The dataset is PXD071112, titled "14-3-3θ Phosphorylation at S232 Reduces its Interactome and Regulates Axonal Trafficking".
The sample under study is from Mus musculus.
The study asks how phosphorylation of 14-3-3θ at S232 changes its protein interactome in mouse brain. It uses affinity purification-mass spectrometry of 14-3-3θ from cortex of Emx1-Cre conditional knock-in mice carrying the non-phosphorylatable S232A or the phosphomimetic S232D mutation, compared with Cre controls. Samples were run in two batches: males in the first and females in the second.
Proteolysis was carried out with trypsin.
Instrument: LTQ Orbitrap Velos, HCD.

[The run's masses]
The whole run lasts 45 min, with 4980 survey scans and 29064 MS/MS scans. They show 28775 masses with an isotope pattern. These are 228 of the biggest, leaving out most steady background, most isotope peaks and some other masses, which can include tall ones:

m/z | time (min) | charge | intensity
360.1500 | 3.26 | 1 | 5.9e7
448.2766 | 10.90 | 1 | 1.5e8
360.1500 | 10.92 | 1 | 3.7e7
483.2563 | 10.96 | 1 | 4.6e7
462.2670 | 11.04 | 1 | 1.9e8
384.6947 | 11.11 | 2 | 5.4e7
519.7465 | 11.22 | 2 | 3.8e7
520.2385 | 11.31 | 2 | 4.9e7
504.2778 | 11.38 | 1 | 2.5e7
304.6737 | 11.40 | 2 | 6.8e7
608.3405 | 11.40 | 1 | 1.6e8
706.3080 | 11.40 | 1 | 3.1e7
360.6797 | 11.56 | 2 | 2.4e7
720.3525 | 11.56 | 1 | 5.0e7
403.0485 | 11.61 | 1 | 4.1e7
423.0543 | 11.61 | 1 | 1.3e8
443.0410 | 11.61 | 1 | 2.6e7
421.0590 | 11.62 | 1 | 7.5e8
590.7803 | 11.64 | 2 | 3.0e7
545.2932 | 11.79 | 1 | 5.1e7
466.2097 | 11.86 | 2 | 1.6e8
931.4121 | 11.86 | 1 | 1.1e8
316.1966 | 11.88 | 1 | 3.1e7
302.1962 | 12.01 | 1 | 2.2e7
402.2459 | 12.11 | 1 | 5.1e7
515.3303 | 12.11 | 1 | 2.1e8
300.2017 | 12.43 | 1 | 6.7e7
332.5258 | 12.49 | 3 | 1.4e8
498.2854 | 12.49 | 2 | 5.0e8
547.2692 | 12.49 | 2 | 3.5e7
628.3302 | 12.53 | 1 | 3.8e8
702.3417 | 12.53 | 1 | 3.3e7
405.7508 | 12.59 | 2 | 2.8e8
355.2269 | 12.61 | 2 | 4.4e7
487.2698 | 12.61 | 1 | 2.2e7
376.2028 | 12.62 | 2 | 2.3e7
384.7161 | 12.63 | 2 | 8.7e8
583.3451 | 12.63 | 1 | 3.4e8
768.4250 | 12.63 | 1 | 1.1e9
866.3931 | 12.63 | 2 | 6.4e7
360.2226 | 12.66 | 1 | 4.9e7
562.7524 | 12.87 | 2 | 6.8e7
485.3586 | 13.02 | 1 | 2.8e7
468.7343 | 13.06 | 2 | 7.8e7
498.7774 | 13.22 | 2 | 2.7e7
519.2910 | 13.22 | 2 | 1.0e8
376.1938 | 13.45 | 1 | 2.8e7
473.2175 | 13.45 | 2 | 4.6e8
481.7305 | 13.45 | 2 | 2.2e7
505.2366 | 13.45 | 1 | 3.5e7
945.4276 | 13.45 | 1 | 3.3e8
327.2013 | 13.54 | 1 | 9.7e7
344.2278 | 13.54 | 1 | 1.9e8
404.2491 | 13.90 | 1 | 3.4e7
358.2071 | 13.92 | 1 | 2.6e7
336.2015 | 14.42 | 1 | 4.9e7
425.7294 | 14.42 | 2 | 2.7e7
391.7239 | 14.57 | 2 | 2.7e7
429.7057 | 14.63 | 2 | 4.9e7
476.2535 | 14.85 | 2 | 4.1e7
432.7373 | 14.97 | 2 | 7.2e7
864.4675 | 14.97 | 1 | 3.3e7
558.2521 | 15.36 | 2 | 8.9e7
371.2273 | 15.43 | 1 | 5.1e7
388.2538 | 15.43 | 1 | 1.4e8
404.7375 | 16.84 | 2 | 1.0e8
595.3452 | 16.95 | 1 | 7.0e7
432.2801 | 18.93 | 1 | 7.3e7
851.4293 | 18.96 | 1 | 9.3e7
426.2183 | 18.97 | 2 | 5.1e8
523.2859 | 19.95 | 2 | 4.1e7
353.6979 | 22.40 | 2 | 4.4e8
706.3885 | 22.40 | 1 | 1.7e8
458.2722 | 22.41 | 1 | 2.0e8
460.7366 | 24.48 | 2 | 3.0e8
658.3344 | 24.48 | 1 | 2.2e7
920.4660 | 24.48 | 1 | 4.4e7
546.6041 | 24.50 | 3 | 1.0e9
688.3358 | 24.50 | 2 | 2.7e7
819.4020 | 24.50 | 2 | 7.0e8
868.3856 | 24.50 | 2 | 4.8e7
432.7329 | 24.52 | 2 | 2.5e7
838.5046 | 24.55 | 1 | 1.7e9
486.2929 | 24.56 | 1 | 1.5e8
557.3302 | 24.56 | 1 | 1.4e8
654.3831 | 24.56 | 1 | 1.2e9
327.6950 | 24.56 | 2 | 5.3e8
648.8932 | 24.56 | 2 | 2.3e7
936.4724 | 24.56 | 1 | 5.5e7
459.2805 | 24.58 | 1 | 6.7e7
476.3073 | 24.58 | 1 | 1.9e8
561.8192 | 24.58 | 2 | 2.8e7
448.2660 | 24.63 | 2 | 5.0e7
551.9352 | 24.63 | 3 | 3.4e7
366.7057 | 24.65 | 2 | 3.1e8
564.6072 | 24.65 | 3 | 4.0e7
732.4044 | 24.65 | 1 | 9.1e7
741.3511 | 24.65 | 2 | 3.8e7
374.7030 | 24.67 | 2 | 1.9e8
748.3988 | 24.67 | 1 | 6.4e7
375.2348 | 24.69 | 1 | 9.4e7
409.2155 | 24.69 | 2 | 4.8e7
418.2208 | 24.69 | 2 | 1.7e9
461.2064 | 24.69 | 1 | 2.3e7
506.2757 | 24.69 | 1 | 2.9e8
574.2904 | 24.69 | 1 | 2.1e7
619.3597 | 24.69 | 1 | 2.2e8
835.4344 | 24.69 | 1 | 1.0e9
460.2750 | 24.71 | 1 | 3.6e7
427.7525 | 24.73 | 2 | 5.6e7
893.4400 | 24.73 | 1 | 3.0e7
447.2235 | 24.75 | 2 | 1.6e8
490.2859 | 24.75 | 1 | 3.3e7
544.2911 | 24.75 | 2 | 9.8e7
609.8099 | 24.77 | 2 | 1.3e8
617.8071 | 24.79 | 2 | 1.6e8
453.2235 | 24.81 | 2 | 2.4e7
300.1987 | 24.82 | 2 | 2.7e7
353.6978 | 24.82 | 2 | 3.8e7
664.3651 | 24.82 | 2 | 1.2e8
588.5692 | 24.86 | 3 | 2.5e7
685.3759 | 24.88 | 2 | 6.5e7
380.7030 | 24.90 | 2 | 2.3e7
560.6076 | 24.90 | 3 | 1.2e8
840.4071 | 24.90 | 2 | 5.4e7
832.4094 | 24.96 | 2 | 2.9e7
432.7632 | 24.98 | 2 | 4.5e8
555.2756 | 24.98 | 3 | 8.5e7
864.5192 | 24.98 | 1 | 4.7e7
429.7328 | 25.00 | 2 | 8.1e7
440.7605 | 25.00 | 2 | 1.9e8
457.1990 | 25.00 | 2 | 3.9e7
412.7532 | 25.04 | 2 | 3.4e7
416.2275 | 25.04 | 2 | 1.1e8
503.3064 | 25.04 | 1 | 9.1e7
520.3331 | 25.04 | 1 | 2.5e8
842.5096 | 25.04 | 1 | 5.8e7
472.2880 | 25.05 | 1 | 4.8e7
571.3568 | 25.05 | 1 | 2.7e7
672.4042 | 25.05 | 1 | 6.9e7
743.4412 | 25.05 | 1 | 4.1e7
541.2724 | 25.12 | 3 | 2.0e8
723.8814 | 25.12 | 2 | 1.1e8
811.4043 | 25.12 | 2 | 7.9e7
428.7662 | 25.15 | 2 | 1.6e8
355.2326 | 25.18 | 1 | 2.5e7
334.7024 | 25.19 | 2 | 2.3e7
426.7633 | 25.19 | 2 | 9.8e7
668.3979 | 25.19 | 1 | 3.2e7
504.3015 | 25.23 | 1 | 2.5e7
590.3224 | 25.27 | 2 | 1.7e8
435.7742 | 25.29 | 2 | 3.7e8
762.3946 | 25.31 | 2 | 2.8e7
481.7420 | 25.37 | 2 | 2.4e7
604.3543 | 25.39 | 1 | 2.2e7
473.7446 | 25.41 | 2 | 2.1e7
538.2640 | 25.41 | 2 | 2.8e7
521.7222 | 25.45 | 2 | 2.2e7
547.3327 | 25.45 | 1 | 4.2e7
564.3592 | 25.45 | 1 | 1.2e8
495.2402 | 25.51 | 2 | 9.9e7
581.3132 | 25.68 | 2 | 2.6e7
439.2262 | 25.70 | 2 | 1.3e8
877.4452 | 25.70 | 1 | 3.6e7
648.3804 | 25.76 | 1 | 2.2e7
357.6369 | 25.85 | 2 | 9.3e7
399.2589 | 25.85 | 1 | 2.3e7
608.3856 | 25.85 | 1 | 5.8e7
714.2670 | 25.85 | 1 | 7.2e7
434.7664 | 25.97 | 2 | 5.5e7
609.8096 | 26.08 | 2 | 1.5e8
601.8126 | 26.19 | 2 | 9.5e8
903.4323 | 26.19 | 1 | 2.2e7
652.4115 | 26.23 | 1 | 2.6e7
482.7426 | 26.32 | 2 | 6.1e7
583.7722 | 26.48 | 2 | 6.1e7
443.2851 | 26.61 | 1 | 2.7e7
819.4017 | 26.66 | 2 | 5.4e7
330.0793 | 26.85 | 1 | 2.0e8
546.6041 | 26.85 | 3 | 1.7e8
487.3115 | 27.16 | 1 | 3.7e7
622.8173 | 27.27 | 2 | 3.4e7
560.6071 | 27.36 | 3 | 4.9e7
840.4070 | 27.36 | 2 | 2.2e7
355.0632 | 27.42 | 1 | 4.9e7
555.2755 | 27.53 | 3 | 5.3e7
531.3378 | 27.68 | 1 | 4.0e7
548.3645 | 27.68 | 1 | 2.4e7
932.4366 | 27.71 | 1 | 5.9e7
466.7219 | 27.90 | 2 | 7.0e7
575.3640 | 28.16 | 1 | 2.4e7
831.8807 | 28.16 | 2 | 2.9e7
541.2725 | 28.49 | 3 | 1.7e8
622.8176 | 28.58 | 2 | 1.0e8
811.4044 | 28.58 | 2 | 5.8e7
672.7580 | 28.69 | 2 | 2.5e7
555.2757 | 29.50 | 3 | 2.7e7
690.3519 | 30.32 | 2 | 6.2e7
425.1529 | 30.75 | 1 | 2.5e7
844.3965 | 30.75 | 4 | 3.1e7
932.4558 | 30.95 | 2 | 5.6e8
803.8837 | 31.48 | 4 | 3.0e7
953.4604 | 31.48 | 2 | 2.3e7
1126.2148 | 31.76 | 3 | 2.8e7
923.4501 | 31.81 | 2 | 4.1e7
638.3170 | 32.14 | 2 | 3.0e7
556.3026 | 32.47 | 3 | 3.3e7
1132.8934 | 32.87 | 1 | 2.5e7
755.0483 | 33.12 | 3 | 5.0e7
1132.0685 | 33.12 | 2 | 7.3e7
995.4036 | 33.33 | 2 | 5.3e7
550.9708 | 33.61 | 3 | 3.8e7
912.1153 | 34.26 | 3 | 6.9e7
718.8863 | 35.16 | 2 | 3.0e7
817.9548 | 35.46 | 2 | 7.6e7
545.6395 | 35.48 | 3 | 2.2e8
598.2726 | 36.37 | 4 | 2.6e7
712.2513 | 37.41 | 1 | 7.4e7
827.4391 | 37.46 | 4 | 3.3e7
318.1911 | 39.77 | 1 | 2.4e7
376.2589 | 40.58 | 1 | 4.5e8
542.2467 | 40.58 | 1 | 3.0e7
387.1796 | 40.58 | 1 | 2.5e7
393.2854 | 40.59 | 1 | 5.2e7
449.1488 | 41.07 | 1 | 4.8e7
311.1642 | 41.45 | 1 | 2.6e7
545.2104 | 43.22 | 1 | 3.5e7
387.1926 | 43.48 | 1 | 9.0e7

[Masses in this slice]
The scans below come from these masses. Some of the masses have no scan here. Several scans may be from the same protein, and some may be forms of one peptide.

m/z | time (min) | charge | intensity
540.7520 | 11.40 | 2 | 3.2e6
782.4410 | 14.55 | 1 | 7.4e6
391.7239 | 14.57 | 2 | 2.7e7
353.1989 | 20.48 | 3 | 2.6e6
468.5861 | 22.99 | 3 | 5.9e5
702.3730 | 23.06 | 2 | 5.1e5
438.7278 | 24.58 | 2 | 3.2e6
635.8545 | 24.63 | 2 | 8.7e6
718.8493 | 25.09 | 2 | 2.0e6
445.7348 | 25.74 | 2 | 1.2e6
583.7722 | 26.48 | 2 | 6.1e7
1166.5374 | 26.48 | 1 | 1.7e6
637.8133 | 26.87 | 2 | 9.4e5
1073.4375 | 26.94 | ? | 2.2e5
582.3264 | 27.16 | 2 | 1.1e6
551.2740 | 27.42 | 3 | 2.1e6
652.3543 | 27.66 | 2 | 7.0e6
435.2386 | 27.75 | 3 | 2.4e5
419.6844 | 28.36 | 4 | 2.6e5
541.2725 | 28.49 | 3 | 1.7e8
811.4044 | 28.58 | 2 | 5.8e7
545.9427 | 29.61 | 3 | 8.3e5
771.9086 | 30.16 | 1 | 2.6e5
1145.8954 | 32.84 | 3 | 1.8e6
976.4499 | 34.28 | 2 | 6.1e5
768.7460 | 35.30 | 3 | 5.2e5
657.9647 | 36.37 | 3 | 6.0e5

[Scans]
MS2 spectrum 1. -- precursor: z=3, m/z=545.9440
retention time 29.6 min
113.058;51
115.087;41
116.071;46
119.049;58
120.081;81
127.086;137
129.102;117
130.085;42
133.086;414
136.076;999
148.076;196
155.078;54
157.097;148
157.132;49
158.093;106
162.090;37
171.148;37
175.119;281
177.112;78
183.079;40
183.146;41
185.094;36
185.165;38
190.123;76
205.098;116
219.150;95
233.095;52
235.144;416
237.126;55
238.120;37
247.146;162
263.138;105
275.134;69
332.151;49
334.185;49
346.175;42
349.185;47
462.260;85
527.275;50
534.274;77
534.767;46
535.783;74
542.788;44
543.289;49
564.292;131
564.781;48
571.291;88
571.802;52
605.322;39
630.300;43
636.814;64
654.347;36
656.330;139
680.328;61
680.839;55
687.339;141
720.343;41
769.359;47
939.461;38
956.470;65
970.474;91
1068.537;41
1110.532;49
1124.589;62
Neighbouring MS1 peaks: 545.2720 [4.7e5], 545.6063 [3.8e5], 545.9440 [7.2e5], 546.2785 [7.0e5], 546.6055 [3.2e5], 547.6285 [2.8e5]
Shortlist:
1) VYTMGPPREE[+14.0157]LSSR, probability 40%
2) VYTMGPPR[+14.0157]EELSSR, probability 25%
3) VYTMGPPRE[+14.0157]ELSSR, probability 5%
Peak identities for the leading candidate:
113.058;51 [none]
115.087;41 [none]
116.071;46 [none]
119.049;58 [none]
120.081;81 [none]
127.086;137 [none]
129.102;117 [none]
130.085;42 [none]
133.086;414 [none]
136.076;999 [imm. Y]
148.076;196 [none]
155.078;54 [none]
157.097;148 [none]
157.132;49 [none]
158.093;106 [y1-NH3]
162.090;37 [none]
171.148;37 [none]
175.119;281 [y1]
177.112;78 [none]
183.079;40 [none]
183.146;41 [none]
185.094;36 [none]
185.165;38 [none]
190.123;76 [none]
205.098;116 [internal TM-CO]
219.150;95 [none]
233.095;52 [internal TM]
235.144;416 [a2]
237.126;55 [none]
238.120;37 [none]
247.146;162 [none]
263.138;105 [b2]
275.134;69 [none]
332.151;49 [y3-NH3]
334.185;49 [none]
346.175;42 [b3-H2O]
349.185;47 [y3]
462.260;85 [y4]
527.275;50 [none]
534.274;77 [y9-NH3(2+)]
534.767;46 [none]
535.783;74 [none]
542.788;44 [y9(2+)]
543.289;49 [y9(2+) 13C]
564.292;131 [none]
564.781;48 [none]
571.291;88 [y10(2+)]
571.802;52 [none]
605.322;39 [y5]
630.300;43 [none]
636.814;64 [y11(2+)]
654.347;36 [none]
656.330;139 [none]
680.328;61 [none]
680.839;55 [none]
687.339;141 [y12(2+)]
720.343;41 [none]
769.359;47 [none]
939.461;38 [none]
956.470;65 [none]
970.474;91 [y8-NH3]
1068.537;41 [none]
1110.532;49 [none]
1124.589;62 [y10-NH3]

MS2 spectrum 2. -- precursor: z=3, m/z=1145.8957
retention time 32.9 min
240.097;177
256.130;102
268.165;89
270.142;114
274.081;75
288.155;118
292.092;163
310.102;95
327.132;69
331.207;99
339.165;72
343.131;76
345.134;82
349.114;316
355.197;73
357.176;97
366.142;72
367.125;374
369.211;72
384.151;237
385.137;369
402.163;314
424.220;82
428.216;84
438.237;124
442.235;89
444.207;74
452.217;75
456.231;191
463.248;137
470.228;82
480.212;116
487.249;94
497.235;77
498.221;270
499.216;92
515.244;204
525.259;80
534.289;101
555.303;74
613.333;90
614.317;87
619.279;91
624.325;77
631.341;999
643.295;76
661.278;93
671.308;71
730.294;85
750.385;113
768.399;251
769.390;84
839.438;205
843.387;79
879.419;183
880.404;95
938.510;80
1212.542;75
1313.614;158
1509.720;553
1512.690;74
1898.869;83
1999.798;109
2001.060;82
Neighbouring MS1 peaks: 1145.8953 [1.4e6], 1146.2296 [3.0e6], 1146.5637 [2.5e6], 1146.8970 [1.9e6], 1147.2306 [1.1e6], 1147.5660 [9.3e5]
Shortlist:
1) [+42.0106]-QSSGLYSLSSVVSVTSSSQPVTC[+57.0215]NVAHPATNTK, probability 35%
Peak identities:
240.097;177 [b2-H2O]
256.130;102 [none]
268.165;89 [none]
270.142;114 [internal PAT]
274.081;75 [none]
288.155;118 [internal SLS]
292.092;163 [none]
310.102;95 [none]
327.132;69 [b3-H2O]
331.207;99 [none]
339.165;72 [none]
343.131;76 [none]
345.134;82 [b3]
349.114;316 [none]
355.197;73 [none]
357.176;97 [none]
366.142;72 [none]
367.125;374 [none]
369.211;72 [none]
384.151;237 [b4-H2O]
385.137;369 [b4-NH3]
402.163;314 [b4]
424.220;82 [none]
428.216;84 [none]
438.237;124 [none]
442.235;89 [none]
444.207;74 [none]
452.217;75 [none]
456.231;191 [none]
463.248;137 [y4]
470.228;82 [none]
480.212;116 [none]
487.249;94 [a5]
497.235;77 [b5-H2O]
498.221;270 [b5-NH3]
499.216;92 [none]
515.244;204 [b5]
525.259;80 [none]
534.289;101 [y5]
555.303;74 [none]
613.333;90 [y6-H2O]
614.317;87 [y6-NH3]
619.279;91 [none]
624.325;77 [none]
631.341;999 [y6]
643.295;76 [none]
661.278;93 [b6-NH3]
671.308;71 [none]
730.294;85 [none]
750.385;113 [y7-H2O]
768.399;251 [y7]
769.390;84 [none]
839.438;205 [y8]
843.387;79 [none]
879.419;183 [none]
880.404;95 [none]
938.510;80 [y9]
1212.542;75 [none]
1313.614;158 [y12]
1509.720;553 [y14]
1512.690;74 [none]
1898.869;83 [y18]
1999.798;109 [none]
2001.060;82 [none]

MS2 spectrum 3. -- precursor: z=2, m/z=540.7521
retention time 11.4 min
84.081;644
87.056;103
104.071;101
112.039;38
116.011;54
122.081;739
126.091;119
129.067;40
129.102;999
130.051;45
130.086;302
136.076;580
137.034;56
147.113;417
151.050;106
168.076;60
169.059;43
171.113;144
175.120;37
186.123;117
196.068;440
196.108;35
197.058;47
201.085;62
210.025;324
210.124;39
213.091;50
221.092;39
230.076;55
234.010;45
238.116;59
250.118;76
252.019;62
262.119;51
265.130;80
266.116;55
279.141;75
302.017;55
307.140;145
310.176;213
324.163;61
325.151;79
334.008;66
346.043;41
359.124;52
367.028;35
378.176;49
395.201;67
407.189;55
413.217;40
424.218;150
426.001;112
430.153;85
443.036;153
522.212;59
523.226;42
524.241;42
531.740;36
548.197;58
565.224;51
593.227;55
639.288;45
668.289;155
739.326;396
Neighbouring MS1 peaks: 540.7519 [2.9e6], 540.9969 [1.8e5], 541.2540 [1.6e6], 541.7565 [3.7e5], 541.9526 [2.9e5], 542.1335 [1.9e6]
Shortlist:
1) [+42.0106]-NGKAEDNYK, probability 85%
Peak identities:
84.081;644 [imm. K-NH3]
87.056;103 [imm. N]
104.071;101 [none]
112.039;38 [none]
116.011;54 [none]
122.081;739 [none]
126.091;119 [none]
129.067;40 [a1]
129.102;999 [y1-H2O]
130.051;45 [none]
130.086;302 [y1-NH3]
136.076;580 [imm. Y]
137.034;56 [none]
147.113;417 [y1]
151.050;106 [none]
168.076;60 [none]
169.059;43 [none]
171.113;144 [none]
175.120;37 [none]
186.123;117 [none]
196.068;440 [none]
196.108;35 [none]
197.058;47 [b2-NH3]
201.085;62 [none]
210.025;324 [none]
210.124;39 [none]
213.091;50 [none]
221.092;39 [none]
230.076;55 [none]
234.010;45 [none]
238.116;59 [none]
250.118;76 [none]
252.019;62 [none]
262.119;51 [none]
265.130;80 [none]
266.116;55 [none]
279.141;75 [none]
302.017;55 [none]
307.140;145 [none]
310.176;213 [y2]
324.163;61 [b3-H2O]
325.151;79 [b3-NH3]
334.008;66 [none]
346.043;41 [none]
359.124;52 [none]
367.028;35 [none]
378.176;49 [none]
395.201;67 [b4-H2O]
407.189;55 [y3-NH3]
413.217;40 [b4]
424.218;150 [y3]
426.001;112 [none]
430.153;85 [none]
443.036;153 [none]
522.212;59 [none]
523.226;42 [none]
524.241;42 [b5-H2O]
531.740;36 [none]
548.197;58 [none]
565.224;51 [none]
593.227;55 [none]
639.288;45 [none]
668.289;155 [y5]
739.326;396 [y6]

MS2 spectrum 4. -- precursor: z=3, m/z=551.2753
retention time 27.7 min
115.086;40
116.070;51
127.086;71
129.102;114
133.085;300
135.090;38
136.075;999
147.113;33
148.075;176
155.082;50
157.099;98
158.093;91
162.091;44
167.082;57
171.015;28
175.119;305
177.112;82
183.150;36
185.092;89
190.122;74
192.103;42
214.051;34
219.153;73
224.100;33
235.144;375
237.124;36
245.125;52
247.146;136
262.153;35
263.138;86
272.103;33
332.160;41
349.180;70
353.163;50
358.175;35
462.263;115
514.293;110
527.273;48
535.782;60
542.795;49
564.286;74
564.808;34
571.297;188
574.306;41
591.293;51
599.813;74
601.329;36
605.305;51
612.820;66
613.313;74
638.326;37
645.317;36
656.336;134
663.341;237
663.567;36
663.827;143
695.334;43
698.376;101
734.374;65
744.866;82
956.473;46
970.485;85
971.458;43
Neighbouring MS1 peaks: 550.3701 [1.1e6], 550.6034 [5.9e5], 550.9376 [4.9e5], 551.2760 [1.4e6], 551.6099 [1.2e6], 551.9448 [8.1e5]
Shortlist:
1) VYTM[+15.9949]GPPRE[+14.0157]ELSSR, probability 40%
2) VYTM[+15.9949]GPPREE[+14.0157]LSSR, probability 40%
Peak identities for the leading candidate:
115.086;40 [none]
116.070;51 [none]
127.086;71 [internal GP-CO]
129.102;114 [none]
133.085;300 [none]
135.090;38 [none]
136.075;999 [imm. Y]
147.113;33 [none]
148.075;176 [none]
155.082;50 [internal GP]
157.099;98 [none]
158.093;91 [y1-NH3]
162.091;44 [none]
167.082;57 [none]
171.015;28 [none]
175.119;305 [y1]
177.112;82 [none]
183.150;36 [none]
185.092;89 [none]
190.122;74 [none]
192.103;42 [none]
214.051;34 [none]
219.153;73 [none]
224.100;33 [none]
235.144;375 [a2]
237.124;36 [none]
245.125;52 [b2-H2O]
247.146;136 [none]
262.153;35 [y2]
263.138;86 [b2]
272.103;33 [none]
332.160;41 [y3-NH3]
349.180;70 [y3]
353.163;50 [none]
358.175;35 [none]
462.263;115 [y4]
514.293;110 [none]
527.273;48 [none]
535.782;60 [none]
542.795;49 [y9(2+)]
564.286;74 [none]
564.808;34 [none]
571.297;188 [y10(2+)]
574.306;41 [none]
591.293;51 [none]
599.813;74 [none]
601.329;36 [none]
605.305;51 [none]
612.820;66 [none]
613.313;74 [none]
638.326;37 [none]
645.317;36 [none]
656.336;134 [none]
663.341;237 [y12-CH4SO(2+)]
663.567;36 [none]
663.827;143 [none]
695.334;43 [y12(2+)]
698.376;101 [none]
734.374;65 [y6]
744.866;82 [none]
956.473;46 [none]
970.485;85 [y8-NH3]
971.458;43 [none]

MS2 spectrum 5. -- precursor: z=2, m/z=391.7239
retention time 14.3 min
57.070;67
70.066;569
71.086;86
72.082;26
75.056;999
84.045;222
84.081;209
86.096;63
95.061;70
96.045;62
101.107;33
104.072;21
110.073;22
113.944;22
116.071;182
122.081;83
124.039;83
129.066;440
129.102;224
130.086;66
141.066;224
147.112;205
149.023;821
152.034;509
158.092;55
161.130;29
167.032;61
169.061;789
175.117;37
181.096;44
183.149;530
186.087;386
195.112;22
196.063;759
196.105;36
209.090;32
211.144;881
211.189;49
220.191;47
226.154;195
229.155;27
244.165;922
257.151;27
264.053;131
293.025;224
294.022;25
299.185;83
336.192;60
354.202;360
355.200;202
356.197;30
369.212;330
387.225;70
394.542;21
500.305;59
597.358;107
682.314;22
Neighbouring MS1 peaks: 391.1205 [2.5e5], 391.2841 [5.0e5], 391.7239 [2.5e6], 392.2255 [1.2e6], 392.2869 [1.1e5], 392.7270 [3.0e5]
Shortlist:
1) GQPLE[+14.0157]PK, probability 90%
Peak identities:
57.070;67 [none]
70.066;569 [imm. P]
71.086;86 [none]
72.082;26 [none]
75.056;999 [none]
84.045;222 [imm. Q-NH3]
84.081;209 [imm. K-NH3]
86.096;63 [imm. L/I]
95.061;70 [none]
96.045;62 [none]
101.107;33 [imm. K]
104.072;21 [none]
110.073;22 [none]
113.944;22 [none]
116.071;182 [none]
122.081;83 [none]
124.039;83 [none]
129.066;440 [none]
129.102;224 [y1-H2O]
130.086;66 [y1-NH3]
141.066;224 [none]
147.112;205 [y1]
149.023;821 [none]
152.034;509 [none]
158.092;55 [a2]
161.130;29 [none]
167.032;61 [none]
169.061;789 [b2-NH3]
175.117;37 [none]
181.096;44 [none]
183.149;530 [none]
186.087;386 [b2]
195.112;22 [none]
196.063;759 [none]
196.105;36 [none]
209.090;32 [none]
211.144;881 [none]
211.189;49 [none]
220.191;47 [none]
226.154;195 [y2-H2O]
229.155;27 [none]
244.165;922 [y2]
257.151;27 [none]
264.053;131 [none]
293.025;224 [none]
294.022;25 [none]
299.185;83 [y5(2+)]
336.192;60 [none]
354.202;360 [y6-H2O(2+)]
355.200;202 [none]
356.197;30 [none]
369.212;330 [y3-H2O]
387.225;70 [y3]
394.542;21 [none]
500.305;59 [y4]
597.358;107 [y5]
682.314;22 [none]

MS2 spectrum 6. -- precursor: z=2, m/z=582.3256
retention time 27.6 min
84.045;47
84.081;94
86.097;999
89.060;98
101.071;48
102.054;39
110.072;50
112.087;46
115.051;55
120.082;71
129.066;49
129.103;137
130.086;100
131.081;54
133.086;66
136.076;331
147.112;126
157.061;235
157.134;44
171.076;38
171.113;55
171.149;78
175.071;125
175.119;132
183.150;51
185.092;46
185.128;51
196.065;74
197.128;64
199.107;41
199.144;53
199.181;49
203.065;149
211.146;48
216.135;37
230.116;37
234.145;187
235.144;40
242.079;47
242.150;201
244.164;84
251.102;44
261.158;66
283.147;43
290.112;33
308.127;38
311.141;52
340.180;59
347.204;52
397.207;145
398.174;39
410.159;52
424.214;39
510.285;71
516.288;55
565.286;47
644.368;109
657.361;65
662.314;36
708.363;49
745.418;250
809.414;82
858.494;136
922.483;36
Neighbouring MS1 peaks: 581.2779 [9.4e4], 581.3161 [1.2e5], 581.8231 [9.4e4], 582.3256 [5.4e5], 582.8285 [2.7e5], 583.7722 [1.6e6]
Shortlist:
1) QLLTQW[+31.9898]KSK, probability 85%
Source protein: Phospholipid phosphatase-related protein type 4 (Plppr4, Q7TME0)
Peak identities:
84.045;47 [imm. Q-NH3]
84.081;94 [imm. K-NH3]
86.097;999 [imm. L/I]
89.060;98 [none]
101.071;48 [a1]
102.054;39 [none]
110.072;50 [none]
112.087;46 [none]
115.051;55 [none]
120.082;71 [none]
129.066;49 [none]
129.103;137 [y1-H2O]
130.086;100 [y1-NH3]
131.081;54 [none]
133.086;66 [none]
136.076;331 [none]
147.112;126 [y1]
157.061;235 [none]
157.134;44 [none]
171.076;38 [none]
171.113;55 [none]
171.149;78 [none]
175.071;125 [none]
175.119;132 [none]
183.150;51 [none]
185.092;46 [none]
185.128;51 [none]
196.065;74 [none]
197.128;64 [none]
199.107;41 [none]
199.144;53 [none]
199.181;49 [none]
203.065;149 [none]
211.146;48 [none]
216.135;37 [y2-H2O]
230.116;37 [none]
234.145;187 [y2]
235.144;40 [none]
242.079;47 [none]
242.150;201 [b2]
244.164;84 [none]
251.102;44 [none]
261.158;66 [none]
283.147;43 [none]
290.112;33 [none]
308.127;38 [none]
311.141;52 [none]
340.180;59 [none]
347.204;52 [none]
397.207;145 [none]
398.174;39 [none]
410.159;52 [none]
424.214;39 [none]
510.285;71 [none]
516.288;55 [none]
565.286;47 [none]
644.368;109 [none]
657.361;65 [none]
662.314;36 [none]
708.363;49 [y5]
745.418;250 [none]
809.414;82 [y6]
858.494;136 [none]
922.483;36 [none]

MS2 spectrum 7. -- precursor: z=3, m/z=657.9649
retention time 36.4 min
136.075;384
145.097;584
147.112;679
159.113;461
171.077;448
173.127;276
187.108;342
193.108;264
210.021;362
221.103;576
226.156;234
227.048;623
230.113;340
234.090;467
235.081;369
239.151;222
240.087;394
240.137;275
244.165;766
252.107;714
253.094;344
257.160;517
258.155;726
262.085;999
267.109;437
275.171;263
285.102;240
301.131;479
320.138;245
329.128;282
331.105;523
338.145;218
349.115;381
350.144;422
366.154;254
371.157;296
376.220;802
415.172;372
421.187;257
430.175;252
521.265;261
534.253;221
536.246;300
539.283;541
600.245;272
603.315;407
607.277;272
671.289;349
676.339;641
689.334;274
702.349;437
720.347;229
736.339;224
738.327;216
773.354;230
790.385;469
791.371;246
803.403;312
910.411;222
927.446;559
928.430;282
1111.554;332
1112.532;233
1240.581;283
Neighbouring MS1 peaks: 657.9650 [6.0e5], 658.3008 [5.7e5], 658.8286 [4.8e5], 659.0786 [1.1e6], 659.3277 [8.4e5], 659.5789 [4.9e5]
Shortlist:
1) TC[+57.0215]SVM[+15.9949]HEALHNHYTQK, probability 99%
Peak identities:
136.075;384 [imm. Y]
145.097;584 [none]
147.112;679 [y1]
159.113;461 [none]
171.077;448 [none]
173.127;276 [none]
187.108;342 [none]
193.108;264 [none]
210.021;362 [none]
221.103;576 [none]
226.156;234 [none]
227.048;623 [none]
230.113;340 [none]
234.090;467 [a2]
235.081;369 [none]
239.151;222 [none]
240.087;394 [none]
240.137;275 [none]
244.165;766 [none]
252.107;714 [none]
253.094;344 [none]
257.160;517 [y2-H2O]
258.155;726 [none]
262.085;999 [b2]
267.109;437 [none]
275.171;263 [y2]
285.102;240 [none]
301.131;479 [none]
320.138;245 [none]
329.128;282 [none]
331.105;523 [b3-H2O]
338.145;218 [internal HEA]
349.115;381 [b3]
350.144;422 [none]
366.154;254 [none]
371.157;296 [none]
376.220;802 [y3]
415.172;372 [internal NHY]
421.187;257 [none]
430.175;252 [b4-H2O]
521.265;261 [y4-H2O]
534.253;221 [none]
536.246;300 [none]
539.283;541 [y4]
600.245;272 [none]
603.315;407 [none]
607.277;272 [none]
671.289;349 [none]
676.339;641 [y5]
689.334;274 [y11(2+)]
702.349;437 [none]
720.347;229 [none]
736.339;224 [none]
738.327;216 [none]
773.354;230 [y6-NH3]
790.385;469 [y6]
791.371;246 [none]
803.403;312 [none]
910.411;222 [y7-NH3]
927.446;559 [y7]
928.430;282 [none]
1111.554;332 [y9]
1112.532;233 [none]
1240.581;283 [none]

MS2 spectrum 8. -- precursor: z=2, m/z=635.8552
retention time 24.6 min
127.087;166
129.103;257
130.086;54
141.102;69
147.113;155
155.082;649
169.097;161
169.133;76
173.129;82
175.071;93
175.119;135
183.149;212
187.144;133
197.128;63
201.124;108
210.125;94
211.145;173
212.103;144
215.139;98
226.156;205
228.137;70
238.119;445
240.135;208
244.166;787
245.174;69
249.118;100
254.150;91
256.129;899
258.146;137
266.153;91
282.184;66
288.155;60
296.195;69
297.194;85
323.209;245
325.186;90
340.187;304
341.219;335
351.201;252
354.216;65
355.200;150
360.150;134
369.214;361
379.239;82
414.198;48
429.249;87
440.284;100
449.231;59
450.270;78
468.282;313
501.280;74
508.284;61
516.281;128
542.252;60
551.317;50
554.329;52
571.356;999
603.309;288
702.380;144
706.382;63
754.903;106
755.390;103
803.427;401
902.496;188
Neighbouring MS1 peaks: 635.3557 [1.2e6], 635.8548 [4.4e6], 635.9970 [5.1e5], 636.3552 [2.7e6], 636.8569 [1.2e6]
Shortlist:
1) SAPLVETSTPLR, probability 50%
Source protein: ProSAAS (Pcsk1n, Q9QXV0), if the peptide is right
Peak identities:
127.087;166 [none]
129.103;257 [none]
130.086;54 [none]
141.102;69 [none]
147.113;155 [none]
155.082;649 [none]
169.097;161 [none]
169.133;76 [none]
173.129;82 [none]
175.071;93 [none]
175.119;135 [y1]
183.149;212 [none]
187.144;133 [none]
197.128;63 [none]
201.124;108 [none]
210.125;94 [none]
211.145;173 [none]
212.103;144 [none]
215.139;98 [none]
226.156;205 [none]
228.137;70 [a3]
238.119;445 [b3-H2O]
240.135;208 [none]
244.166;787 [none]
245.174;69 [none]
249.118;100 [none]
254.150;91 [none]
256.129;899 [b3]
258.146;137 [none]
266.153;91 [none]
282.184;66 [internal APL]
288.155;60 [none]
296.195;69 [none]
297.194;85 [none]
323.209;245 [none]
325.186;90 [none]
340.187;304 [none]
341.219;335 [a4]
351.201;252 [b4-H2O]
354.216;65 [none]
355.200;150 [none]
360.150;134 [none]
369.214;361 [b4]
379.239;82 [none]
414.198;48 [none]
429.249;87 [none]
440.284;100 [a5]
449.231;59 [none]
450.270;78 [b5-H2O]
468.282;313 [b5]
501.280;74 [none]
508.284;61 [none]
516.281;128 [none]
542.252;60 [none]
551.317;50 [none]
554.329;52 [none]
571.356;999 [none]
603.309;288 [none]
702.380;144 [none]
706.382;63 [none]
754.903;106 [none]
755.390;103 [none]
803.427;401 [y7]
902.496;188 [y8]

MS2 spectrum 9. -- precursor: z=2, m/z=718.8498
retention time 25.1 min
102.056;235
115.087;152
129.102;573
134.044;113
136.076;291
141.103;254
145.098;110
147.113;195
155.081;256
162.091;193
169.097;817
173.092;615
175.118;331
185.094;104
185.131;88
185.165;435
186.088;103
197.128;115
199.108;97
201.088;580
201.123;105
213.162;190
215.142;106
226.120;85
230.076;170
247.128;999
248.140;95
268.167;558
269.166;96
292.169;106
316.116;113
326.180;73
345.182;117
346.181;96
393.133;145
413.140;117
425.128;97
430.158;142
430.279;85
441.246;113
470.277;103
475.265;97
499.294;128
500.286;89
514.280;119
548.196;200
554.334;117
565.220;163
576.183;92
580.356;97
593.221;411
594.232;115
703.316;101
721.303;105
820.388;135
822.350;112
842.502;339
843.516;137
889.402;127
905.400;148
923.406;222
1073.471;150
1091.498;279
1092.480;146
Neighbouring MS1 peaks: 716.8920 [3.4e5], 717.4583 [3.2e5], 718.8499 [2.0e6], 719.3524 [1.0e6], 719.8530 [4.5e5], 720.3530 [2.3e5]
Shortlist:
1) AEDNYKTTPAVLD, probability 99%
Peak identities:
102.056;235 [imm. E]
115.087;152 [none]
129.102;573 [none]
134.044;113 [y1]
136.076;291 [imm. Y]
141.103;254 [none]
145.098;110 [none]
147.113;195 [none]
155.081;256 [none]
162.091;193 [none]
169.097;817 [none]
173.092;615 [a2]
175.118;331 [none]
185.094;104 [none]
185.131;88 [none]
185.165;435 [none]
186.088;103 [none]
197.128;115 [none]
199.108;97 [none]
201.088;580 [b2]
201.123;105 [none]
213.162;190 [none]
215.142;106 [none]
226.120;85 [none]
230.076;170 [none]
247.128;999 [y2]
248.140;95 [none]
268.167;558 [internal PAV]
269.166;96 [none]
292.169;106 [none]
316.116;113 [b3]
326.180;73 [none]
345.182;117 [none]
346.181;96 [none]
393.133;145 [none]
413.140;117 [none]
425.128;97 [none]
430.158;142 [b4]
430.279;85 [none]
441.246;113 [none]
470.277;103 [none]
475.265;97 [none]
499.294;128 [none]
500.286;89 [none]
514.280;119 [y5]
548.196;200 [none]
554.334;117 [none]
565.220;163 [a5]
576.183;92 [b5-NH3]
580.356;97 [none]
593.221;411 [b5]
594.232;115 [none]
703.316;101 [b6-H2O]
721.303;105 [b6]
820.388;135 [none]
822.350;112 [b7]
842.502;339 [none]
843.516;137 [none]
889.402;127 [none]
905.400;148 [b8-H2O]
923.406;222 [b8]
1073.471;150 [b10-H2O]
1091.498;279 [b10]
1092.480;146 [none]

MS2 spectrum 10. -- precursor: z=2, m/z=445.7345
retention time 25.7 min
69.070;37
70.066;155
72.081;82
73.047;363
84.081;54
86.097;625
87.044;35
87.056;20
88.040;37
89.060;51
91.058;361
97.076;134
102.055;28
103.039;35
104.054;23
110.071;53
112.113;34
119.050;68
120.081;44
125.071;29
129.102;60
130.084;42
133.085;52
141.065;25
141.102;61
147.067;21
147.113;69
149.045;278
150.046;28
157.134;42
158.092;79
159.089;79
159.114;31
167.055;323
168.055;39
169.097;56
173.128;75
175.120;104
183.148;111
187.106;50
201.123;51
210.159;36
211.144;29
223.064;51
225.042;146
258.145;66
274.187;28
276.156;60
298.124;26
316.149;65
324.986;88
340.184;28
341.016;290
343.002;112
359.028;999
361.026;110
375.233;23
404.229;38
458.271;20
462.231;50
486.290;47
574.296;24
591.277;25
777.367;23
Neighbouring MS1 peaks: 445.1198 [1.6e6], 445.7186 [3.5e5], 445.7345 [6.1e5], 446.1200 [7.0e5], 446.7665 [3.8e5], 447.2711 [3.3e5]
Shortlist:
1) ISVEWEK, probability 85%
Peak identities:
69.070;37 [none]
70.066;155 [none]
72.081;82 [imm. V]
73.047;363 [none]
84.081;54 [imm. K-NH3]
86.097;625 [imm. L/I]
87.044;35 [none]
87.056;20 [none]
88.040;37 [none]
89.060;51 [none]
91.058;361 [none]
97.076;134 [none]
102.055;28 [imm. E]
103.039;35 [none]
104.054;23 [none]
110.071;53 [none]
112.113;34 [none]
119.050;68 [none]
120.081;44 [none]
125.071;29 [none]
129.102;60 [y1-H2O]
130.084;42 [y1-NH3]
133.085;52 [none]
141.065;25 [none]
141.102;61 [none]
147.067;21 [none]
147.113;69 [y1]
149.045;278 [none]
150.046;28 [none]
157.134;42 [none]
158.092;79 [none]
159.089;79 [imm. W]
159.114;31 [none]
167.055;323 [none]
168.055;39 [none]
169.097;56 [none]
173.128;75 [a2]
175.120;104 [none]
183.148;111 [none]
187.106;50 [none]
201.123;51 [b2]
210.159;36 [none]
211.144;29 [none]
223.064;51 [none]
225.042;146 [none]
258.145;66 [y2-H2O]
274.187;28 [none]
276.156;60 [y2]
298.124;26 [none]
316.149;65 [none]
324.986;88 [none]
340.184;28 [none]
341.016;290 [none]
343.002;112 [none]
359.028;999 [none]
361.026;110 [none]
375.233;23 [none]
404.229;38 [none]
458.271;20 [none]
462.231;50 [y3]
486.290;47 [none]
574.296;24 [none]
591.277;25 [y4]
777.367;23 [y6]

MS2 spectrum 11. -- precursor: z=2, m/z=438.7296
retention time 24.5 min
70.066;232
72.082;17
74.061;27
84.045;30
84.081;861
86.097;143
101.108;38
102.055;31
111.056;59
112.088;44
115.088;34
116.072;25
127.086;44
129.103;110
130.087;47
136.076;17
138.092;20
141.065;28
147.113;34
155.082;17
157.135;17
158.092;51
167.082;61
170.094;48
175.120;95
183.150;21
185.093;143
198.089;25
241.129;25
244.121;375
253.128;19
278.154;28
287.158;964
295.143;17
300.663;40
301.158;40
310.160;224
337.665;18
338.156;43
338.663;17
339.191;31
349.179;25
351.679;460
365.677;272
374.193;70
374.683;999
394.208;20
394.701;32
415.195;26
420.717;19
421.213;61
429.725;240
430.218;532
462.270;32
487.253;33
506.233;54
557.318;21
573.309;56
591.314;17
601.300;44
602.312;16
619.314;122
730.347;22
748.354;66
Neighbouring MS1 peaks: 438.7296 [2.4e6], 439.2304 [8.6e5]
Shortlist:
1) REELSSR, probability 80%
Peak identities:
70.066;232 [none]
72.082;17 [none]
74.061;27 [none]
84.045;30 [imm. E-H2O]
84.081;861 [none]
86.097;143 [imm. L/I]
101.108;38 [none]
102.055;31 [imm. E]
111.056;59 [none]
112.088;44 [imm. R-NH3]
115.088;34 [none]
116.072;25 [none]
127.086;44 [none]
129.103;110 [none]
130.087;47 [none]
136.076;17 [none]
138.092;20 [none]
141.065;28 [none]
147.113;34 [none]
155.082;17 [none]
157.135;17 [none]
158.092;51 [y1-NH3]
167.082;61 [none]
170.094;48 [none]
175.120;95 [y1]
183.150;21 [none]
185.093;143 [none]
198.089;25 [none]
241.129;25 [none]
244.121;375 [none]
253.128;19 [none]
278.154;28 [none]
287.158;964 [y5-H2O(2+)]
295.143;17 [none]
300.663;40 [none]
301.158;40 [none]
310.160;224 [none]
337.665;18 [none]
338.156;43 [none]
338.663;17 [none]
339.191;31 [none]
349.179;25 [y3]
351.679;460 [b6(2+)]
365.677;272 [none]
374.193;70 [none]
374.683;999 [none]
394.208;20 [none]
394.701;32 [none]
415.195;26 [b3]
420.717;19 [none]
421.213;61 [none]
429.725;240 [p-H2O(2+)]
430.218;532 [p-NH3(2+)]
462.270;32 [y4]
487.253;33 [none]
506.233;54 [none]
557.318;21 [none]
573.309;56 [y5-H2O]
591.314;17 [y5]
601.300;44 [none]
602.312;16 [none]
619.314;122 [none]
730.347;22 [none]
748.354;66 [none]

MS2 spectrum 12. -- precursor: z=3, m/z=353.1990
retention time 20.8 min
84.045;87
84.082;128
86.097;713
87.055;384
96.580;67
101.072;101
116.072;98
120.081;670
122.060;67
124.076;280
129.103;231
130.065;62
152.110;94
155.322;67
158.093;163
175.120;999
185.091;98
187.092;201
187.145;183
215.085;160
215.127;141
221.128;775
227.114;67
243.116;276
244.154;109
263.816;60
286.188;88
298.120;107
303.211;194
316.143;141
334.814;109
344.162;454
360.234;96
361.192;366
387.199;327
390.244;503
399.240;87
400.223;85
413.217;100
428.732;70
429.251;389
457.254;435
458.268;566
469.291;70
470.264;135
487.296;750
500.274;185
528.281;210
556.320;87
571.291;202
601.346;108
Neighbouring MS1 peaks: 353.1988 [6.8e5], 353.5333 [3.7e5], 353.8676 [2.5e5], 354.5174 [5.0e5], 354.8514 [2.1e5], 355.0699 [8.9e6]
Shortlist:
1) M[+15.9949]LT[-18.0106]INPSKR, probability 70%
Source protein: Calcium/calmodulin-dependent protein kinase type II subunit alpha (Camk2a, P11798), if the peptide is right
Peak identities:
84.045;87 [none]
84.082;128 [imm. K-NH3]
86.097;713 [imm. L/I]
87.055;384 [imm. N]
96.580;67 [none]
101.072;101 [none]
116.072;98 [none]
120.081;670 [none]
122.060;67 [none]
124.076;280 [none]
129.103;231 [none]
130.065;62 [none]
152.110;94 [y2(2+)]
155.322;67 [none]
158.093;163 [y1-NH3]
175.120;999 [y1]
185.091;98 [internal PS]
187.092;201 [none]
187.145;183 [none]
215.085;160 [none]
215.127;141 [none]
221.128;775 [none]
227.114;67 [none]
243.116;276 [b2-H2O]
244.154;109 [y4(2+)]
263.816;60 [none]
286.188;88 [y2-NH3]
298.120;107 [none]
303.211;194 [y2]
316.143;141 [none]
334.814;109 [none]
344.162;454 [b3]
360.234;96 [none]
361.192;366 [none]
387.199;327 [none]
390.244;503 [y3]
399.240;87 [y7(2+)]
400.223;85 [none]
413.217;100 [none]
428.732;70 [none]
429.251;389 [a4]
457.254;435 [b4]
458.268;566 [none]
469.291;70 [y4-H2O]
470.264;135 [y4-NH3]
487.296;750 [y4]
500.274;185 [none]
528.281;210 [none]
556.320;87 [none]
571.291;202 [b5]
601.346;108 [y5]

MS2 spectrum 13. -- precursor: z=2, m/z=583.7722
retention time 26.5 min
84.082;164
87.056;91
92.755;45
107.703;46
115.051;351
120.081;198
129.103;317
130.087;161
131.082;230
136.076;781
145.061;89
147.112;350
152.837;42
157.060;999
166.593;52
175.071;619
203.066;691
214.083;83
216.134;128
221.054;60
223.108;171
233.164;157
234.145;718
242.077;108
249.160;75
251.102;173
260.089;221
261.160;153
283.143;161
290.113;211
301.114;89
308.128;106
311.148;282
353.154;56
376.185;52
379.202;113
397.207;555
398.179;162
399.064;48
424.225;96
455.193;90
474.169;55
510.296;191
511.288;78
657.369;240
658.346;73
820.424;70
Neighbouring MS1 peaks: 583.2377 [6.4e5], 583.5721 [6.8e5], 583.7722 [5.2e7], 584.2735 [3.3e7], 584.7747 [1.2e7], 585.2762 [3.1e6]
Shortlist:
1) SDGSYFIYSK, probability 99%
Source protein: Immunoglobulin heavy constant gamma 2B (Ighg2b, P01867)
Peak identities:
84.082;164 [imm. K-NH3]
87.056;91 [none]
92.755;45 [none]
107.703;46 [none]
115.051;351 [none]
120.081;198 [imm. F]
129.103;317 [y1-H2O]
130.087;161 [y1-NH3]
131.082;230 [none]
136.076;781 [imm. Y]
145.061;89 [internal GS]
147.112;350 [y1]
152.837;42 [none]
157.060;999 [none]
166.593;52 [none]
175.071;619 [a2]
203.066;691 [b2]
214.083;83 [none]
216.134;128 [y2-H2O]
221.054;60 [none]
223.108;171 [internal SY-CO]
233.164;157 [internal FI-CO]
234.145;718 [y2]
242.077;108 [b3-H2O]
249.160;75 [none]
251.102;173 [internal SY]
260.089;221 [b3]
261.160;153 [internal FI]
283.143;161 [none]
290.113;211 [none]
301.114;89 [none]
308.128;106 [none]
311.148;282 [none]
353.154;56 [none]
376.185;52 [none]
379.202;113 [y3-H2O]
397.207;555 [y3]
398.179;162 [none]
399.064;48 [none]
424.225;96 [internal YFI]
455.193;90 [internal GSYF]
474.169;55 [none]
510.296;191 [y4]
511.288;78 [none]
657.369;240 [y5]
658.346;73 [none]
820.424;70 [y6]

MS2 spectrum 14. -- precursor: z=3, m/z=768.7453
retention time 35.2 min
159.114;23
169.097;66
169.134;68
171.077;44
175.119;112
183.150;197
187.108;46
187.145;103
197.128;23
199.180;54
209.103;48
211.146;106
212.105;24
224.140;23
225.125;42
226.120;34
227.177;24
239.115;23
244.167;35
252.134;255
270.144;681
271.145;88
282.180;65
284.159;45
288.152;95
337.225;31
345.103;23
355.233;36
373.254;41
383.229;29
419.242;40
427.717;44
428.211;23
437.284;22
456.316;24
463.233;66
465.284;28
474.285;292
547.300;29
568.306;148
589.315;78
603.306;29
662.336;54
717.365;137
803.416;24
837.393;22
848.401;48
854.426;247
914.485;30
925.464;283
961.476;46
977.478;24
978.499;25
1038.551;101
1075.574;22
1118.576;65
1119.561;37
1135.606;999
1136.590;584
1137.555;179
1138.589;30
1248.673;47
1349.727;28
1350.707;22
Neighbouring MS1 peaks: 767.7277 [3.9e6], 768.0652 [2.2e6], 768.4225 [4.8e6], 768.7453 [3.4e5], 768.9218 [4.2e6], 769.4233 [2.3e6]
Shortlist: no confident match

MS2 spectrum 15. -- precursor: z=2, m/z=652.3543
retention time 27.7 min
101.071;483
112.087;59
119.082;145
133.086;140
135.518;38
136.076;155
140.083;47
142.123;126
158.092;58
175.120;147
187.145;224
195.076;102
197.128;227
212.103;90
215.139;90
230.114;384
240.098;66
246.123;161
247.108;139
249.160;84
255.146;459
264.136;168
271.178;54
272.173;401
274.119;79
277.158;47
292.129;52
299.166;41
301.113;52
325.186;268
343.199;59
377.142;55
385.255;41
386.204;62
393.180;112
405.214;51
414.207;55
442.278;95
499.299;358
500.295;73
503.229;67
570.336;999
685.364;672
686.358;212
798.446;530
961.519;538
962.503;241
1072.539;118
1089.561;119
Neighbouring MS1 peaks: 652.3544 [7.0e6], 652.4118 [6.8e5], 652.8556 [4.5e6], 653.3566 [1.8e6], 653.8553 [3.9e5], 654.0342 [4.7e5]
Shortlist:
1) ITQYLDAGGIPR, probability 99%
Source protein: Calcium/calmodulin-dependent protein kinase type II subunit alpha (Camk2a, P11798)
Peak identities:
101.071;483 [imm. Q]
112.087;59 [imm. R-NH3]
119.082;145 [none]
133.086;140 [none]
135.518;38 [none]
136.076;155 [imm. Y]
140.083;47 [none]
142.123;126 [none]
158.092;58 [y1-NH3]
175.120;147 [y1]
187.145;224 [a2]
195.076;102 [none]
197.128;227 [b2-H2O]
212.103;90 [internal TQ-H2O]
215.139;90 [b2]
230.114;384 [internal TQ]
240.098;66 [none]
246.123;161 [none]
247.108;139 [none]
249.160;84 [none]
255.146;459 [y2-NH3]
264.136;168 [internal QY-CO]
271.178;54 [none]
272.173;401 [y2]
274.119;79 [none]
277.158;47 [y6-NH3(2+)]
292.129;52 [internal QY]
299.166;41 [none]
301.113;52 [internal DAGG]
325.186;268 [b3-H2O]
343.199;59 [b3]
377.142;55 [none]
385.255;41 [y3]
386.204;62 [none]
393.180;112 [internal TQY]
405.214;51 [internal QYL]
414.207;55 [none]
442.278;95 [y4]
499.299;358 [y5]
500.295;73 [none]
503.229;67 [none]
570.336;999 [y6]
685.364;672 [y7]
686.358;212 [none]
798.446;530 [y8]
961.519;538 [y9]
962.503;241 [none]
1072.539;118 [y10-NH3]
1089.561;119 [y10]

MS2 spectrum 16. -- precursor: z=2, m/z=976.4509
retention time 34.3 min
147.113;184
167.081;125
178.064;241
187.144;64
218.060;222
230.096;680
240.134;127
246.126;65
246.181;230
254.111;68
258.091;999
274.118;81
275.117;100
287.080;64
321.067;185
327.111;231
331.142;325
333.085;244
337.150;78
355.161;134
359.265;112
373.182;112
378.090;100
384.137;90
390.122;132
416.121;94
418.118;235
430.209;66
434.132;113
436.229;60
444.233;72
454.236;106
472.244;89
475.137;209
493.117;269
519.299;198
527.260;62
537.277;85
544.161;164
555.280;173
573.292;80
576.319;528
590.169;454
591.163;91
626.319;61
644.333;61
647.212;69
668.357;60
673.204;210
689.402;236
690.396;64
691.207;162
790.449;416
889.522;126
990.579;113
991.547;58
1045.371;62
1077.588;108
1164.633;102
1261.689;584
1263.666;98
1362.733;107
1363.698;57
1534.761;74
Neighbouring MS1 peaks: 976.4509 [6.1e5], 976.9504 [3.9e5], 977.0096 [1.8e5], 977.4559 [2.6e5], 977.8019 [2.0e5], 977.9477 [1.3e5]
Shortlist:
1) PC[+57.0215]C[+57.0215]GDTPSSTVTLGC[+57.0215]LVK, probability 99%
Peak identities:
147.113;184 [y1]
167.081;125 [none]
178.064;241 [none]
187.144;64 [none]
218.060;222 [internal C[+57.0215]G]
230.096;680 [a2]
240.134;127 [none]
246.126;65 [none]
246.181;230 [y2]
254.111;68 [none]
258.091;999 [b2]
274.118;81 [none]
275.117;100 [none]
287.080;64 [none]
321.067;185 [internal C[+57.0215]C[+57.0215]]
327.111;231 [none]
331.142;325 [internal LGC[+57.0215]]
333.085;244 [internal C[+57.0215]GD]
337.150;78 [none]
355.161;134 [none]
359.265;112 [y3]
373.182;112 [none]
378.090;100 [internal C[+57.0215]C[+57.0215]G]
384.137;90 [none]
390.122;132 [a3]
416.121;94 [none]
418.118;235 [b3]
430.209;66 [internal GC[+57.0215]LV]
434.132;113 [internal C[+57.0215]GDT]
436.229;60 [none]
444.233;72 [none]
454.236;106 [none]
472.244;89 [none]
475.137;209 [b4]
493.117;269 [internal C[+57.0215]C[+57.0215]GD]
519.299;198 [y4]
527.260;62 [none]
537.277;85 [none]
544.161;164 [none]
555.280;173 [none]
573.292;80 [internal PSSTVT]
576.319;528 [y5]
590.169;454 [b5]
591.163;91 [none]
626.319;61 [none]
644.333;61 [none]
647.212;69 [none]
668.357;60 [none]
673.204;210 [b6-H2O]
689.402;236 [y6]
690.396;64 [none]
691.207;162 [b6]
790.449;416 [y7]
889.522;126 [y8]
990.579;113 [y9]
991.547;58 [none]
1045.371;62 [b10-H2O]
1077.588;108 [y10]
1164.633;102 [y11]
1261.689;584 [y12]
1263.666;98 [none]
1362.733;107 [y13]
1363.698;57 [none]
1534.761;74 [y15]

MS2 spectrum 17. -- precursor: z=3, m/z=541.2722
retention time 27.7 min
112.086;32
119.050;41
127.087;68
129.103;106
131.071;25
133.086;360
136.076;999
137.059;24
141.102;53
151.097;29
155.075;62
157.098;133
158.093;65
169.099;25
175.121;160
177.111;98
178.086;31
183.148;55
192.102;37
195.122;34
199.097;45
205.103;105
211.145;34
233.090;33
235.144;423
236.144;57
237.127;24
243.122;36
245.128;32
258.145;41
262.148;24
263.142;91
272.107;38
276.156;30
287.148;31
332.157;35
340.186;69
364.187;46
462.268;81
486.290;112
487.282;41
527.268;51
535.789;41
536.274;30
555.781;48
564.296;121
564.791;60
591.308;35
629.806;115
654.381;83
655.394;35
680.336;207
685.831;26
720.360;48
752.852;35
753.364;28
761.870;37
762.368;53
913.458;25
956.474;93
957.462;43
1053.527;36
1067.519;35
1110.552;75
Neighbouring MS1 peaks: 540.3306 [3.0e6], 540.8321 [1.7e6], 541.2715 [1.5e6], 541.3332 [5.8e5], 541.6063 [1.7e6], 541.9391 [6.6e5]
Shortlist:
1) VYTMGPPREELSSR, probability 99%
Peak identities:
112.086;32 [imm. R-NH3]
119.050;41 [none]
127.087;68 [none]
129.103;106 [none]
131.071;25 [none]
133.086;360 [none]
136.076;999 [imm. Y]
137.059;24 [none]
141.102;53 [none]
151.097;29 [none]
155.075;62 [none]
157.098;133 [none]
158.093;65 [y1-NH3]
169.099;25 [none]
175.121;160 [y1]
177.111;98 [none]
178.086;31 [none]
183.148;55 [none]
192.102;37 [none]
195.122;34 [none]
199.097;45 [none]
205.103;105 [none]
211.145;34 [none]
233.090;33 [none]
235.144;423 [a2]
236.144;57 [none]
237.127;24 [none]
243.122;36 [none]
245.128;32 [b2-H2O]
258.145;41 [none]
262.148;24 [y2]
263.142;91 [b2]
272.107;38 [none]
276.156;30 [none]
287.148;31 [y5-H2O(2+)]
332.157;35 [y3-NH3]
340.186;69 [none]
364.187;46 [b3]
462.268;81 [y4]
486.290;112 [none]
487.282;41 [none]
527.268;51 [y9-NH3(2+)]
535.789;41 [y9(2+)]
536.274;30 [none]
555.781;48 [y10-NH3(2+)]
564.296;121 [y10(2+)]
564.791;60 [none]
591.308;35 [y5]
629.806;115 [y11(2+)]
654.381;83 [none]
655.394;35 [none]
680.336;207 [y12(2+)]
685.831;26 [none]
720.360;48 [y6]
752.852;35 [y13-H2O(2+)]
753.364;28 [y13-NH3(2+)]
761.870;37 [y13(2+)]
762.368;53 [y13(2+) 13C]
913.458;25 [none]
956.474;93 [y8-NH3]
957.462;43 [none]
1053.527;36 [y9-NH3]
1067.519;35 [none]
1110.552;75 [y10-NH3]

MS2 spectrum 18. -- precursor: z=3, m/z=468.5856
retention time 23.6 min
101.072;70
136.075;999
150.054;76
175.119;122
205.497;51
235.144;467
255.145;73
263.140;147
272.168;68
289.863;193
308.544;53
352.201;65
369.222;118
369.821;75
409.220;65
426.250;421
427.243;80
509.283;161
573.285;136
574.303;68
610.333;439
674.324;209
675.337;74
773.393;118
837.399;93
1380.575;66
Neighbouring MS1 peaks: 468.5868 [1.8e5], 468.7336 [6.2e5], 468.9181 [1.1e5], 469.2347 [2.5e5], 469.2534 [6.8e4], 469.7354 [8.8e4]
Shortlist:
1) LEPKVYTM[+15.9949]GPPR, probability 99%
Peak identities:
101.072;70 [none]
136.075;999 [imm. Y]
150.054;76 [none]
175.119;122 [y1]
205.497;51 [none]
235.144;467 [internal VY-CO]
255.145;73 [y2-NH3]
263.140;147 [internal VY]
272.168;68 [y2]
289.863;193 [none]
308.544;53 [none]
352.201;65 [y3-NH3]
369.222;118 [y3]
369.821;75 [none]
409.220;65 [y4-NH3]
426.250;421 [y4]
427.243;80 [none]
509.283;161 [y5-CH4SO]
573.285;136 [y5]
574.303;68 [none]
610.333;439 [y6-CH4SO]
674.324;209 [y6]
675.337;74 [none]
773.393;118 [y7-CH4SO]
837.399;93 [y7]
1380.575;66 [none]

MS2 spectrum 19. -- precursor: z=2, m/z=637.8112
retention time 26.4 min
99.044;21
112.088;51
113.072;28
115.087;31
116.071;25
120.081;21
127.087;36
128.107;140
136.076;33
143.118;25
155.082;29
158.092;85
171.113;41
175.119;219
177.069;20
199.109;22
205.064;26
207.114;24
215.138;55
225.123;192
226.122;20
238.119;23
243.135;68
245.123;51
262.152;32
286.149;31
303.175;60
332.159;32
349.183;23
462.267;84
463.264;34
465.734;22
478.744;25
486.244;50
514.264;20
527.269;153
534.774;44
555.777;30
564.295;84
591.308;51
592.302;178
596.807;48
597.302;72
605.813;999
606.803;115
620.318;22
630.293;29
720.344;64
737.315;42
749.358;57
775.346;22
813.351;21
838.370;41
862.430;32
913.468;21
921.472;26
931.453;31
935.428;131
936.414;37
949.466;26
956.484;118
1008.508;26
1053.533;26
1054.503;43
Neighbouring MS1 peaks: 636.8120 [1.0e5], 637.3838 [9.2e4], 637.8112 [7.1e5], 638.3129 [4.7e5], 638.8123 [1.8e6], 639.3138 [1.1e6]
Relative to scan 17, this peptide measures about 347.19 Da lighter. The peaks in common include scan 17's y1, y2, y4, y5, y6 and y10(2+).
Shortlist:
1) M[+15.9949]GPPREELSSR, probability 99%
Peak identities:
99.044;21 [none]
112.088;51 [imm. R-NH3]
113.072;28 [none]
115.087;31 [none]
116.071;25 [none]
120.081;21 [none]
127.087;36 [none]
128.107;140 [none]
136.076;33 [none]
143.118;25 [none]
155.082;29 [none]
158.092;85 [y1-NH3]
171.113;41 [none]
175.119;219 [y1]
177.069;20 [a2]
199.109;22 [none]
205.064;26 [b2]
207.114;24 [none]
215.138;55 [none]
225.123;192 [none]
226.122;20 [none]
238.119;23 [b3-CH4SO]
243.135;68 [none]
245.123;51 [y2-NH3]
262.152;32 [y2]
286.149;31 [none]
303.175;60 [none]
332.159;32 [y3-NH3]
349.183;23 [y3]
462.267;84 [y4]
463.264;34 [none]
465.734;22 [none]
478.744;25 [y8-NH3(2+)]
486.244;50 [none]
514.264;20 [none]
527.269;153 [y9-NH3(2+)]
534.774;44 [none]
555.777;30 [y10-NH3(2+)]
564.295;84 [y10(2+)]
591.308;51 [y5]
592.302;178 [none]
596.807;48 [none]
597.302;72 [none]
605.813;999 [p-CH4SO(2+)]
606.803;115 [none]
620.318;22 [b6-CH4SO]
630.293;29 [none]
720.344;64 [y6]
737.315;42 [none]
749.358;57 [b7-CH4SO]
775.346;22 [none]
813.351;21 [b7]
838.370;41 [none]
862.430;32 [none]
913.468;21 [none]
921.472;26 [none]
931.453;31 [none]
935.428;131 [none]
936.414;37 [none]
949.466;26 [none]
956.484;118 [y8-NH3]
1008.508;26 [none]
1053.533;26 [y9-NH3]
1054.503;43 [none]

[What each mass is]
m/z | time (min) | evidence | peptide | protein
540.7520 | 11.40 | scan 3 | [+42.0106]-NGKAEDNYK | -
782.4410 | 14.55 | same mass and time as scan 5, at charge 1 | GQPLE[+14.0157]PK | -
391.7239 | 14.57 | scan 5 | GQPLE[+14.0157]PK | -
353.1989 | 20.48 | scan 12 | M[+15.9949]LT[-18.0106]INPSKR (uncertain) | Camk2a, if the peptide is right
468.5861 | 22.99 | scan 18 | LEPKVYTM[+15.9949]GPPR | -
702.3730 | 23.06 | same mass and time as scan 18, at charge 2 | LEPKVYTM[+15.9949]GPPR | -
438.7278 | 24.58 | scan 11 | REELSSR (uncertain) | -
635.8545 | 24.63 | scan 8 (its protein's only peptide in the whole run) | SAPLVETSTPLR (uncertain) | Pcsk1n, if the peptide is right (rests on one peptide)
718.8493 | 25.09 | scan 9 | AEDNYKTTPAVLD | -
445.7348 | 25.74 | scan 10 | ISVEWEK | -
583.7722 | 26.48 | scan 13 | SDGSYFIYSK | Ighg2b
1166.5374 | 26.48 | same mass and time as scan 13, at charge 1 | SDGSYFIYSK | Ighg2b
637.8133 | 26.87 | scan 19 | M[+15.9949]GPPREELSSR | -
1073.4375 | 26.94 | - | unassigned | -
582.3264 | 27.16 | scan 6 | QLLTQW[+31.9898]KSK | Plppr4
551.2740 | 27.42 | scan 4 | VYTM[+15.9949]GPPRE[+14.0157]ELSSR (site uncertain) | -
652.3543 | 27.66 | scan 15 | ITQYLDAGGIPR | Camk2a
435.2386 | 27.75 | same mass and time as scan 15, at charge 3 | ITQYLDAGGIPR | Camk2a
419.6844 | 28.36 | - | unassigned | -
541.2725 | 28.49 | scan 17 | VYTMGPPREELSSR | -
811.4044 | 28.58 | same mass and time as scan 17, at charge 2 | VYTMGPPREELSSR | -
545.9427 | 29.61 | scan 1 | VYTMGPPREE[+14.0157]LSSR (only a guess) | -
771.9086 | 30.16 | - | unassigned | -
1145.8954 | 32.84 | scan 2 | [+42.0106]-QSSGLYSLSSVVSVTSSSQPVTC[+57.0215]NVAHPATNTK (only a guess) | -
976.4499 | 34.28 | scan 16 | PC[+57.0215]C[+57.0215]GDTPSSTVTLGC[+57.0215]LVK | -
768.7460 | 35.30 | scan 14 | unassigned | -
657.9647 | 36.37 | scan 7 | TC[+57.0215]SVM[+15.9949]HEALHNHYTQK | -